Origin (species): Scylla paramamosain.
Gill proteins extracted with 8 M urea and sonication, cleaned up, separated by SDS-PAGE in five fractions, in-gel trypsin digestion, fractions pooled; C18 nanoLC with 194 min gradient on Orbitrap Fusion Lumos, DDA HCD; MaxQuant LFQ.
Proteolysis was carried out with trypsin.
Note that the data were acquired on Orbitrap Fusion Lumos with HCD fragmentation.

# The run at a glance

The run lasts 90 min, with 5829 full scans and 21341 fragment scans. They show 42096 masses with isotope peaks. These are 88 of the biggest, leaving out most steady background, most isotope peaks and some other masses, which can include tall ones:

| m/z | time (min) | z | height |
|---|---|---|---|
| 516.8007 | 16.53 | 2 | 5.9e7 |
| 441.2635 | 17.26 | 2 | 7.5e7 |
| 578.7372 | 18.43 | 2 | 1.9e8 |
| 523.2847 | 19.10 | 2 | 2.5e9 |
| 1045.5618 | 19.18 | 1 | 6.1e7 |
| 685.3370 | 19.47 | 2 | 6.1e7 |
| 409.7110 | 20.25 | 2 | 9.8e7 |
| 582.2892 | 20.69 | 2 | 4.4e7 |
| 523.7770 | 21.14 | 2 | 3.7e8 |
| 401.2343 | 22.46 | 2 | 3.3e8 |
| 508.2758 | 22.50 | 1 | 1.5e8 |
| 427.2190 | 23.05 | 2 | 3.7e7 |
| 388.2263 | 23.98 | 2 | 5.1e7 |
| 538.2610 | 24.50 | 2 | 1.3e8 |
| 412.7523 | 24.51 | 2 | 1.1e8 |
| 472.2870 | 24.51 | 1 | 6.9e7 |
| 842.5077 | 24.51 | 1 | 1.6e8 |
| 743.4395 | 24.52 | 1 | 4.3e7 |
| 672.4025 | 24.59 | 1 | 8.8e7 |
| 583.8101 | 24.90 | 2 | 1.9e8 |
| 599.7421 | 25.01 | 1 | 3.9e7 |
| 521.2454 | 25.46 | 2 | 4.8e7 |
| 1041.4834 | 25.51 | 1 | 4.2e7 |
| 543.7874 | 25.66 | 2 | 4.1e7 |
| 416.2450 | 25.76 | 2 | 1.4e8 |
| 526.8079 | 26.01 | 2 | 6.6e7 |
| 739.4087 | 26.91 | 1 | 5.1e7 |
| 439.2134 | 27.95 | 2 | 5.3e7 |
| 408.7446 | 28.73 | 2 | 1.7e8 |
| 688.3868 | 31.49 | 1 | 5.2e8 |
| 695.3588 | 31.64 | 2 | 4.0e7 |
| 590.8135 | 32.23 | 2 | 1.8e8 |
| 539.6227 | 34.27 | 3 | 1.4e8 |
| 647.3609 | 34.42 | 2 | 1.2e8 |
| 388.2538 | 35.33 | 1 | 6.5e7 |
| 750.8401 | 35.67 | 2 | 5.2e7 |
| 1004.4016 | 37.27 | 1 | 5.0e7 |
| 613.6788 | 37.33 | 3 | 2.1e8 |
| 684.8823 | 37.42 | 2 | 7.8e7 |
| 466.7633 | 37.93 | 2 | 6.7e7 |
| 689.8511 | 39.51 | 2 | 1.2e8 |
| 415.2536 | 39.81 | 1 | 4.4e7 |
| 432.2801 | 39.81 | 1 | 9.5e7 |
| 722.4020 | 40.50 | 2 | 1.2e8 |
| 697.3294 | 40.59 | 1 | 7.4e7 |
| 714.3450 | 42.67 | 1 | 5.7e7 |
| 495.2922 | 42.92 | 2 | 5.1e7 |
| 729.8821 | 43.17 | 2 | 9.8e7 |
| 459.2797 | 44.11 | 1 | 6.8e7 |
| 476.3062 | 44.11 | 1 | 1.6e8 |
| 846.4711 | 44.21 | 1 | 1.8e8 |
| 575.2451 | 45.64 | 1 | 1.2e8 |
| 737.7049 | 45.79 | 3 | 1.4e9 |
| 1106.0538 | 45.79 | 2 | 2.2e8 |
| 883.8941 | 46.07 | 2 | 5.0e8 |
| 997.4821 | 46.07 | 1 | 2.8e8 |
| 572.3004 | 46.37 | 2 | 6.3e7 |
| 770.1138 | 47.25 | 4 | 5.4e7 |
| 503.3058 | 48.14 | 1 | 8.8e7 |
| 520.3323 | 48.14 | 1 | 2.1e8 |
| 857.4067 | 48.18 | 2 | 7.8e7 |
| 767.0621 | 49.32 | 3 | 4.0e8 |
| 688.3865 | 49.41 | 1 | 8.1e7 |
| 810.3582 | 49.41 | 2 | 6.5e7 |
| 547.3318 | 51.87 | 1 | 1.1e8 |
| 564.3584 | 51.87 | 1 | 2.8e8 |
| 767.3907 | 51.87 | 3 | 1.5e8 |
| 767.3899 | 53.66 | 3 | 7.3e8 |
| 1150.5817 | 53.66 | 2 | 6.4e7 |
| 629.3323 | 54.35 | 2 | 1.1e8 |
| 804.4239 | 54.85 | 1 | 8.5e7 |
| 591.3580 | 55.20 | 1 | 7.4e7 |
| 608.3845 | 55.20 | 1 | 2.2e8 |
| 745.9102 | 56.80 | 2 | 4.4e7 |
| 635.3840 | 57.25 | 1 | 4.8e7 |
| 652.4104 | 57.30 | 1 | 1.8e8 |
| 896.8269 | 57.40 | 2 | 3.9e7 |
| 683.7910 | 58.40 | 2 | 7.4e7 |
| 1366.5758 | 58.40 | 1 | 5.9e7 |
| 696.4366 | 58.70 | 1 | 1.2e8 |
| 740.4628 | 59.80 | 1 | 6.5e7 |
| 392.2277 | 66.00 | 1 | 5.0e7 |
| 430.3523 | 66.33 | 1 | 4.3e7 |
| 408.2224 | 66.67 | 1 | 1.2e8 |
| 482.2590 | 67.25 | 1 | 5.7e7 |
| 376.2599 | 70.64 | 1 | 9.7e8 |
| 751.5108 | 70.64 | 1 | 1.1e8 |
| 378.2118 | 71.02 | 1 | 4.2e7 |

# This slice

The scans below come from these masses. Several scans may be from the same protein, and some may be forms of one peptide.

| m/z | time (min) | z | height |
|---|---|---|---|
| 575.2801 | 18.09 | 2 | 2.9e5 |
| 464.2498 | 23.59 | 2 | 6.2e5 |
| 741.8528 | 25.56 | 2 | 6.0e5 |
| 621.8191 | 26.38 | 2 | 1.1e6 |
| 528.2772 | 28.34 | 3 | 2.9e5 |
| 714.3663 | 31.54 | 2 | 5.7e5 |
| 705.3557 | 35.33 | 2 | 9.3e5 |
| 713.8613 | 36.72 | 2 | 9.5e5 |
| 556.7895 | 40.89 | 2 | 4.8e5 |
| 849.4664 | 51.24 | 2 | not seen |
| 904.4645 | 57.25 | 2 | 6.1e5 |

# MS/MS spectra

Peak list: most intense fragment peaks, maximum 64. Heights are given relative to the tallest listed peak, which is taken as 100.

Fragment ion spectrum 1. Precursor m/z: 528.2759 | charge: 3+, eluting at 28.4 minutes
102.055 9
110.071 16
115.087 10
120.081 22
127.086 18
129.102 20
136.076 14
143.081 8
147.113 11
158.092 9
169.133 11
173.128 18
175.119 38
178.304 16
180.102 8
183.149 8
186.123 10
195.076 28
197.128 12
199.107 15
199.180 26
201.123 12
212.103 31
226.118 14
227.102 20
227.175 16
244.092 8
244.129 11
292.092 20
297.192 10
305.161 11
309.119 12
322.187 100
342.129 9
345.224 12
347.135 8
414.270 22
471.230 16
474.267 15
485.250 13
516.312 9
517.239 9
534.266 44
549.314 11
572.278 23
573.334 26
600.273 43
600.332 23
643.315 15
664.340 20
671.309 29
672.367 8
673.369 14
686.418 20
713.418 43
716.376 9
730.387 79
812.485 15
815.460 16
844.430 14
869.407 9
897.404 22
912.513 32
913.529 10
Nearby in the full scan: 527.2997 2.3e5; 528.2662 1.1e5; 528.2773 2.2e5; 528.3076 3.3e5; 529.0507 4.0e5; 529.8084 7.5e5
Top candidate: RAENEAPEIVEIGR, probability 99%
Protein: D-aminoacyl-tRNA deacylase (O3P69_003462, A0AAW0UKK5)
Marked peaks: 102.055 = immonium E; 158.092 = y1-17; 175.119 = y1; 345.224 = y3; 471.230 = b4; 474.267 = y4; 572.278 = a5; 573.334 = y5; 600.273 = b5; 643.315 = a6; 671.309 = b6; 686.418 = y6; 815.460 = y7; 869.407 = a8; 897.404 = b8; 912.513 = y8

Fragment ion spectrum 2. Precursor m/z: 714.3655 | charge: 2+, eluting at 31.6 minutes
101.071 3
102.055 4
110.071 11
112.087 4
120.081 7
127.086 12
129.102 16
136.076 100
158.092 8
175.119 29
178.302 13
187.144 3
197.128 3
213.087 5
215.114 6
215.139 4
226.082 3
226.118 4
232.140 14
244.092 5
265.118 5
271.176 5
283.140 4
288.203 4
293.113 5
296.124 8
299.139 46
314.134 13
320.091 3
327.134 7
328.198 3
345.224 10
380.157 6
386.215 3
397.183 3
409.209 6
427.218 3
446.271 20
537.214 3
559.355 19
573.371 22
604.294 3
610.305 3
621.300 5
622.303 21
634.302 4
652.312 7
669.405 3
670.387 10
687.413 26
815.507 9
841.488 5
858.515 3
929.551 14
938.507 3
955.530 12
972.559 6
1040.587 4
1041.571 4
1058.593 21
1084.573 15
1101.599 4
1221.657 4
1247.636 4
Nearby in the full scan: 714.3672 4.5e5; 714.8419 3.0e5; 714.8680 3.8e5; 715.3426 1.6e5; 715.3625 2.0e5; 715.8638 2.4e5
Top candidate: YYENK[Carbamyl]QLTLGR, probability 85%; [Carbamyl]-YYENKQLTLGR, probability 5%
Protein: NADH dehydrogenase [ubiquinone] 1 alpha subcomplex subunit 12 (O3P69_009605, A0AAW0SU73)
Marked peaks under the best match: 101.071 = immonium Q; 102.055 = immonium E; 112.087 = immonium R-17; 136.076 = immonium Y; 158.092 = y1-17; 175.119 = y1; 187.144 = int LT-28; 197.128 = int LT-18; 215.114 = y2-17; 215.139 = int LT; 226.082 = int EN-18; 232.140 = y2; 244.092 = int EN; 265.118 = int YE-28; 271.176 = y5-18(2+); 293.113 = int YE; 299.139 = a2; 327.134 = b2; 328.198 = y3-17; 345.224 = y3; 446.271 = y4; 559.355 = y5; 669.405 = y6-18; 670.387 = y6-17; 687.413 = y6; 841.488 = y7-17; 858.515 = y7; 955.530 = y8-17; 972.559 = y8; 1084.573 = y9-17; 1101.599 = y9; 1247.636 = y10-17

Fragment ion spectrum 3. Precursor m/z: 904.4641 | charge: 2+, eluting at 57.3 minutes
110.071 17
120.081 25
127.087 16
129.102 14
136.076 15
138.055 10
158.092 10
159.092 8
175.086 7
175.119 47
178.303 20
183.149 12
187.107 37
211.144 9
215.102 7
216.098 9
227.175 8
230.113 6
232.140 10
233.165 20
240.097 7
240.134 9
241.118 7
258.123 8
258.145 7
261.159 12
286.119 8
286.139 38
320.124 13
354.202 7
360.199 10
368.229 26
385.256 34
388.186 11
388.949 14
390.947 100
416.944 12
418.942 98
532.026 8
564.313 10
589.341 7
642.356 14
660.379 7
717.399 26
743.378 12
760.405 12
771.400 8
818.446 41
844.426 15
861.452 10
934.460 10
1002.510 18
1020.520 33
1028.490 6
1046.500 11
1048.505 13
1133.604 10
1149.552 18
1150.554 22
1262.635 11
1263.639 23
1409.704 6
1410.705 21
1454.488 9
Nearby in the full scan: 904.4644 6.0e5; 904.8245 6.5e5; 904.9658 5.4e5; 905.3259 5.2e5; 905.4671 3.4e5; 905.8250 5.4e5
Top candidate: GDLLFLTNYEQEPIR, probability 99%
Protein: Signal peptidase complex catalytic subunit SEC11 (O3P69_013409, A0AAW0U0V1)
Marked peaks: 120.081 = immonium F; 136.076 = immonium Y; 158.092 = y1-17; 175.119 = y1; 258.145 = a3; 286.139 = b3; 368.229 = y3-17; 385.256 = y3; 642.356 = y5; 771.400 = y6; 818.446 = y13(2+); 934.460 = y7; 1048.505 = y8; 1149.552 = y9; 1150.554 = y9 iso1; 1262.635 = y10; 1409.704 = y11

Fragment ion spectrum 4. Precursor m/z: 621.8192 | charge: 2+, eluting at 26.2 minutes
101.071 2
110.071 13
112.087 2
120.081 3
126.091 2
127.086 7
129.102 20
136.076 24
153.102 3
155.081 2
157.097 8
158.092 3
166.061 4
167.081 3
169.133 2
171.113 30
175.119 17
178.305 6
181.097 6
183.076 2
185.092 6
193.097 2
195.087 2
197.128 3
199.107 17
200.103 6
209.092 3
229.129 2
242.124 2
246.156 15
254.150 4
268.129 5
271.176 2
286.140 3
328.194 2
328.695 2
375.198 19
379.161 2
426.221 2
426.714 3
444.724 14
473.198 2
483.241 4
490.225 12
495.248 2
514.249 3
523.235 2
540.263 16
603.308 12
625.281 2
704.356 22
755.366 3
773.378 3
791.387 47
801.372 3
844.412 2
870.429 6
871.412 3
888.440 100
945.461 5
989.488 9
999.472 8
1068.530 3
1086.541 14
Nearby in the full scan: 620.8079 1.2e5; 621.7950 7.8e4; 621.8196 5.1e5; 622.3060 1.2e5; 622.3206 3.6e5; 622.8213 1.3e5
Top candidate: GVPTPSTIDEAR, probability 99%
Protein: Plasminogen receptor (KT) (O3P69_001704, A0AAW0UYX0)
Marked peaks: 112.087 = immonium R-17; 129.102 = a2; 157.097 = b2; 158.092 = y1-17; 167.081 = int PS-18; 169.133 = int VP-28; 171.113 = int PT-28; 175.119 = y1; 181.097 = int PT-18; 185.092 = int PS; 197.128 = int VP; 199.107 = int PT; 229.129 = y2-17; 246.156 = y2; 254.150 = b3; 268.129 = int TPS-18; 286.140 = int TPS; 375.198 = y3; 444.724 = y8(2+); 473.198 = y4-17; 490.225 = y4; 495.248 = y9(2+); 514.249 = int PSTID; 603.308 = y5; 704.356 = y6; 773.378 = y7-18; 791.387 = y7; 870.429 = y8-18; 871.412 = y8-17; 888.440 = y8; 989.488 = y9; 1086.541 = y10

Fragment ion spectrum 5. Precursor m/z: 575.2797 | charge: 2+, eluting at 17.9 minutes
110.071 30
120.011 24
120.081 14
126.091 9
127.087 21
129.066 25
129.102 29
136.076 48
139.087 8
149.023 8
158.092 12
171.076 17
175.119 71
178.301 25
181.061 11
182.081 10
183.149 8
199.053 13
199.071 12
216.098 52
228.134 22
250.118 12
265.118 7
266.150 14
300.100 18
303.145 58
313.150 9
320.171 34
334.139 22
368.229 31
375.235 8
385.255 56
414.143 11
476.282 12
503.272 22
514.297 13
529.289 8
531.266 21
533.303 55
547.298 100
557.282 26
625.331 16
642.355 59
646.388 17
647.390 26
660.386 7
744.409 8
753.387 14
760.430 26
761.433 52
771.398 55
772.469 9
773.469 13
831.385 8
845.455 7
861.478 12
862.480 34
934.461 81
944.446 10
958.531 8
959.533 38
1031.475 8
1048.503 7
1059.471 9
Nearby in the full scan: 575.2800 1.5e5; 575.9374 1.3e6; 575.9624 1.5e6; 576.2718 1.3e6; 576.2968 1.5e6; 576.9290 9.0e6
Compared with scan 3, this peptide measures about 658.37 Da lighter. The peaks in common include scan 3's y1, y3, y5, y6, y7 and y8.
Top candidate: TNYEQEPIR, probability 99%
Protein: Signal peptidase complex catalytic subunit SEC11 (O3P69_013409, A0AAW0U0V1)
Marked peaks: 136.076 = immonium Y; 158.092 = y1-17; 175.119 = y1; 199.071 = b2-17; 216.098 = b2; 368.229 = y3-17; 385.255 = y3; 514.297 = y4; 625.331 = y5-17; 642.355 = y5; 753.387 = y6-18; 771.398 = y6; 934.461 = y7; 1031.475 = y8-17; 1048.503 = y8

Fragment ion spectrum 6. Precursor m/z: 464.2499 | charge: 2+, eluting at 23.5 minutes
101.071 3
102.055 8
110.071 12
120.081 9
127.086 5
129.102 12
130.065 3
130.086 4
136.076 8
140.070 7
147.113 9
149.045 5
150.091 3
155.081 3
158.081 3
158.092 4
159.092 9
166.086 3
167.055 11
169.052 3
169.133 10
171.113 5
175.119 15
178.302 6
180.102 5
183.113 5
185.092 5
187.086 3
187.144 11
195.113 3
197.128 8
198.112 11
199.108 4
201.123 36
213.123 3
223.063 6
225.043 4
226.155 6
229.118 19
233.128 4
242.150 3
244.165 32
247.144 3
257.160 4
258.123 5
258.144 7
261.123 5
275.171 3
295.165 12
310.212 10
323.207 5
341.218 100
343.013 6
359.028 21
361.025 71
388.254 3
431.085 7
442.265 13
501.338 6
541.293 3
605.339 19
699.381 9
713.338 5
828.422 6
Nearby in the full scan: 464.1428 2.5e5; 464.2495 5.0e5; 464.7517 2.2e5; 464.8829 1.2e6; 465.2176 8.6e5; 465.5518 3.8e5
Top candidate: VEAWTPPK, probability 99%
Protein: NADH dehydrogenase [ubiquinone] 1 alpha subcomplex subunit 12 (O3P69_009605, A0AAW0SU73)
Marked peaks: 102.055 = immonium E; 129.102 = y1-18; 130.086 = y1-17; 147.113 = y1; 159.092 = immonium W; 201.123 = a2; 213.123 = y4-17(2+); 226.155 = y2-18; 229.118 = b2; 244.165 = y2; 323.207 = y3-18; 341.218 = y3; 442.265 = y4; 699.381 = y6; 828.422 = y7

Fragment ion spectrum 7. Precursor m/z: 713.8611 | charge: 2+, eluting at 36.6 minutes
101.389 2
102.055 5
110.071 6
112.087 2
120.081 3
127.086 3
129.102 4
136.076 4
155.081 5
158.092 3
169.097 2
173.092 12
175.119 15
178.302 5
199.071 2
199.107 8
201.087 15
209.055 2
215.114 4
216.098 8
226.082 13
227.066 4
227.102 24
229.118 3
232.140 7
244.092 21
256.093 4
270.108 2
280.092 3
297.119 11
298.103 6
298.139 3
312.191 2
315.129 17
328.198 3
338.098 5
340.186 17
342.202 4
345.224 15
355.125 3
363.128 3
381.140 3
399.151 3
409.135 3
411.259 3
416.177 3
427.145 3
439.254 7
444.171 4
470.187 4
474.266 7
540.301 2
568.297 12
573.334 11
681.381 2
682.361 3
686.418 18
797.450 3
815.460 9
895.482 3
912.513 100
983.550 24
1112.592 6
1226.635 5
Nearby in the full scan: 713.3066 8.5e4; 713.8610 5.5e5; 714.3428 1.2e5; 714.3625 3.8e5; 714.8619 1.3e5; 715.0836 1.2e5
Against scan 1, this peptide measures about 156.10 Da lighter. The peaks in common include scan 1's y1, y3, y4, y5, y6, y7 and y8. Moved by the same mass: that scan's b4 to 315.129 (b3 here), b5 to 444.171 (b4 here).
Top candidate: AENEAPEIVEIGR, probability 99%
Protein: D-aminoacyl-tRNA deacylase (O3P69_003462, A0AAW0UKK5)
Marked peaks: 102.055 = immonium E; 112.087 = immonium R-17; 158.092 = y1-17; 169.097 = int AP; 173.092 = a2; 175.119 = y1; 199.107 = int PE-28; 201.087 = b2; 215.114 = y2-17; 216.098 = int EN-28; 226.082 = int EN-18; 227.102 = int PE; 229.118 = int VE; 232.140 = y2; 244.092 = int EN; 297.119 = b3-18; 298.103 = b3-17; 298.139 = int EAP; 315.129 = b3; 328.198 = y3-17; 340.186 = int PEI; 342.202 = int EIV; 345.224 = y3; 416.177 = a4; 427.145 = b4-17; 439.254 = int PEIV; 444.171 = b4; 474.266 = y4; 568.297 = int PEIVE; 573.334 = y5; 681.381 = int PEIVEI; 686.418 = y6; 797.450 = y7-18; 815.460 = y7; 895.482 = y8-17; 912.513 = y8; 983.550 = y9; 1112.592 = y10; 1226.635 = y11

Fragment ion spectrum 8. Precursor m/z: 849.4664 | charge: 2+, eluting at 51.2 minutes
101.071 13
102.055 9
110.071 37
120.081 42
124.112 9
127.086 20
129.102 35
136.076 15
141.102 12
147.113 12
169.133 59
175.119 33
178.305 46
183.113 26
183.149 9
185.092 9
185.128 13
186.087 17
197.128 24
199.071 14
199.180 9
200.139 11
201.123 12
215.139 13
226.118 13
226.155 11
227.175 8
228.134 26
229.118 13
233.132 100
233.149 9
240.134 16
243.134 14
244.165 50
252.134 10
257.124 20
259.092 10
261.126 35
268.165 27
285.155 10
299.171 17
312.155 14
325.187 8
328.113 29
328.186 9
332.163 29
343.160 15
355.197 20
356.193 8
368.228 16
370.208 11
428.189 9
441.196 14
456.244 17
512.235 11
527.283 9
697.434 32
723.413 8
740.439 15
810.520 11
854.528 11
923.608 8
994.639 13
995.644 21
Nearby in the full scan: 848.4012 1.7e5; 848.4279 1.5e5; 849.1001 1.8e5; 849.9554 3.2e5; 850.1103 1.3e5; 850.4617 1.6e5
Top candidate: not identified

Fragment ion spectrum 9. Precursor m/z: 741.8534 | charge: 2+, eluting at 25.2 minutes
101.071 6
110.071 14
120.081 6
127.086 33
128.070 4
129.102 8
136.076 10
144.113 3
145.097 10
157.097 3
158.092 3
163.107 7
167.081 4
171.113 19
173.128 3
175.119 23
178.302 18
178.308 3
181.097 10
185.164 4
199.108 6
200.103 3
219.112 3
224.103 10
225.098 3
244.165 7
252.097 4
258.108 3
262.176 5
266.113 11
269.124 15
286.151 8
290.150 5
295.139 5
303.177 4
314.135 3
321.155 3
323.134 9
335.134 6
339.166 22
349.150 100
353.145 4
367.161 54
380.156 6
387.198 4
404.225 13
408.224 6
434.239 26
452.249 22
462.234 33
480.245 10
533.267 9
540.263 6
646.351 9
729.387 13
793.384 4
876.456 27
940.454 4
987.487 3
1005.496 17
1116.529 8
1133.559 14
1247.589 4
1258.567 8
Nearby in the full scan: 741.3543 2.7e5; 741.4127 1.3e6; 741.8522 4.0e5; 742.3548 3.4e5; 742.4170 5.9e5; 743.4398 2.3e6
Top candidate: K[Carbamyl]NQEFM[Oxidation]LETQR, probability 25%
Protein: Plasminogen receptor (KT) (O3P69_001704, A0AAW0UYX0), if the peptide is right
Marked peaks: 101.071 = immonium Q; 120.081 = immonium F; 144.113 = a1; 158.092 = y1-17; 175.119 = y1; 269.124 = b2-17; 286.151 = b2; 303.177 = y2; 387.198 = y3-17; 404.225 = y3; 533.267 = y4; 646.351 = y5; 729.387 = y6-64; 793.384 = y6; 876.456 = y7-64; 940.454 = y7; 1005.496 = y8-64; 1116.529 = b9-64; 1133.559 = y9-64

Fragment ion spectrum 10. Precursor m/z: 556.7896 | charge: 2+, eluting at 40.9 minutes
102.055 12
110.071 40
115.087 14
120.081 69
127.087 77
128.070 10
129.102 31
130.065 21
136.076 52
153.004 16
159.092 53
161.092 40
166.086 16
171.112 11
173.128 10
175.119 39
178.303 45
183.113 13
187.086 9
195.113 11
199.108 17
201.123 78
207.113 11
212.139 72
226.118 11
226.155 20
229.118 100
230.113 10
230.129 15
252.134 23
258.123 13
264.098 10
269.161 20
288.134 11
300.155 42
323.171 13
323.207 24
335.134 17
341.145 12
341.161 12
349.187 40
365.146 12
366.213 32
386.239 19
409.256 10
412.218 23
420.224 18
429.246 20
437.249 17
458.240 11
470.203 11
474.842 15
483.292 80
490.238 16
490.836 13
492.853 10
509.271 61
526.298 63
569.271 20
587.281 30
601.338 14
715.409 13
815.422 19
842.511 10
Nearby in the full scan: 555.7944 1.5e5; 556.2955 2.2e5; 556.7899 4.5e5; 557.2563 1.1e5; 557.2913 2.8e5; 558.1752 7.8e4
Against scan 6, this peptide measures about 185.08 Da heavier. The peaks in common include that scan's b2. Moved by the same mass: scan 6's y2 to 429.246 (y4 here), y3 to 526.298 (y5 here).
Top candidate: VEAWTPPK[Carbamyl]AA, probability 90%
Protein: NADH dehydrogenase [ubiquinone] 1 alpha subcomplex subunit 12 (O3P69_009605, A0AAW0SU73)
Marked peaks: 102.055 = immonium E; 159.092 = immonium W; 161.092 = y2; 201.123 = a2; 229.118 = b2; 300.155 = b3; 366.213 = int PPK[Carbamyl]; 412.218 = y4-17; 429.246 = y4; 437.249 = int PPK[Carbamyl]A; 509.271 = y5-17; 526.298 = y5; 569.271 = b5-18; 587.281 = b5

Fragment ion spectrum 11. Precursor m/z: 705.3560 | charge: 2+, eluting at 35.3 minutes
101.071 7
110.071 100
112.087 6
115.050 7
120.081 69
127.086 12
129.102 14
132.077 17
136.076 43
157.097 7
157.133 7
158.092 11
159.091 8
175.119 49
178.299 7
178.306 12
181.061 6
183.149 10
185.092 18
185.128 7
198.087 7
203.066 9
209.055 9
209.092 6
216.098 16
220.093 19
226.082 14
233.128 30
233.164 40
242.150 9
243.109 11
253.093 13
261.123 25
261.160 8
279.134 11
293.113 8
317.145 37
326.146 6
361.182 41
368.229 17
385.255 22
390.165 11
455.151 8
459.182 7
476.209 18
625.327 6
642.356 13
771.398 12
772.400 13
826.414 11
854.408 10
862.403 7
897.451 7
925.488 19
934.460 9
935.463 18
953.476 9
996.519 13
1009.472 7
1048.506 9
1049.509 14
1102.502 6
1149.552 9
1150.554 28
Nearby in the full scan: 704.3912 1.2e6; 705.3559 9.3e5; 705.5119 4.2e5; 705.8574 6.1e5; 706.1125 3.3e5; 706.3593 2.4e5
Relative to scan 5, this peptide measures about 260.15 Da heavier. The peaks in common include that scan's y1, y3, y5, y6, y7 and y8.
Top candidate: FLTNYEQEPIR, probability 99%
Protein: Signal peptidase complex catalytic subunit SEC11 (O3P69_013409, A0AAW0U0V1)
Marked peaks: 101.071 = immonium Q; 112.087 = immonium R-17; 120.081 = immonium F; 136.076 = immonium Y; 158.092 = y1-17; 175.119 = y1; 233.164 = a2; 261.160 = b2; 368.229 = y3-17; 385.255 = y3; 625.327 = y5-17; 642.356 = y5; 771.398 = y6; 934.460 = y7; 1048.506 = y8; 1149.552 = y9

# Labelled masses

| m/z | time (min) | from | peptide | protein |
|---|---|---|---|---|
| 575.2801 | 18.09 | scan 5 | TNYEQEPIR | Signal peptidase complex catalytic subunit SEC11 (A0AAW0U0V1) |
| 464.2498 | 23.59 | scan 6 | VEAWTPPK | NADH dehydrogenase [ubiquinone] 1 alpha subcomplex subunit 12 (A0AAW0SU73) |
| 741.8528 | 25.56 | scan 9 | K[Carbamyl]NQEFM[Oxidation]LETQR (only a guess) | Plasminogen receptor (KT) (A0AAW0UYX0), if the peptide is right |
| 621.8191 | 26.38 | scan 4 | GVPTPSTIDEAR | Plasminogen receptor (KT) (A0AAW0UYX0) |
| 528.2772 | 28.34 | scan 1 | RAENEAPEIVEIGR | D-aminoacyl-tRNA deacylase (A0AAW0UKK5) |
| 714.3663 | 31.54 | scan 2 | YYENK[Carbamyl]QLTLGR (site uncertain) | NADH dehydrogenase [ubiquinone] 1 alpha subcomplex subunit 12 (A0AAW0SU73) |
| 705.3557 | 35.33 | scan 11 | FLTNYEQEPIR | Signal peptidase complex catalytic subunit SEC11 (A0AAW0U0V1) |
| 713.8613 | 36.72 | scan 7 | AENEAPEIVEIGR | D-aminoacyl-tRNA deacylase (A0AAW0UKK5) |
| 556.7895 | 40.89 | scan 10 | VEAWTPPK[Carbamyl]AA | NADH dehydrogenase [ubiquinone] 1 alpha subcomplex subunit 12 (A0AAW0SU73) |
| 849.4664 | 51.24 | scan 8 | not assigned | - |
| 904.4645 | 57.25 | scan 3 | GDLLFLTNYEQEPIR | Signal peptidase complex catalytic subunit SEC11 (A0AAW0U0V1) |

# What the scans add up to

- Scans 1 and 7: 2 peptides of D-aminoacyl-tRNA deacylase (O3P69_003462, A0AAW0UKK5). These scans cover residues 198-211 of its 334 residues.
- Scans 2, 6 and 10: 3 peptides of NADH dehydrogenase [ubiquinone] 1 alpha subcomplex subunit 12 (O3P69_009605, A0AAW0SU73). These scans cover residues 51-61 and 131-140 of its 140 residues.
- Scans 3, 5 and 11: 3 peptides of Signal peptidase complex catalytic subunit SEC11 (O3P69_013409, A0AAW0U0V1). These scans cover residues 62-76 of its 177 residues.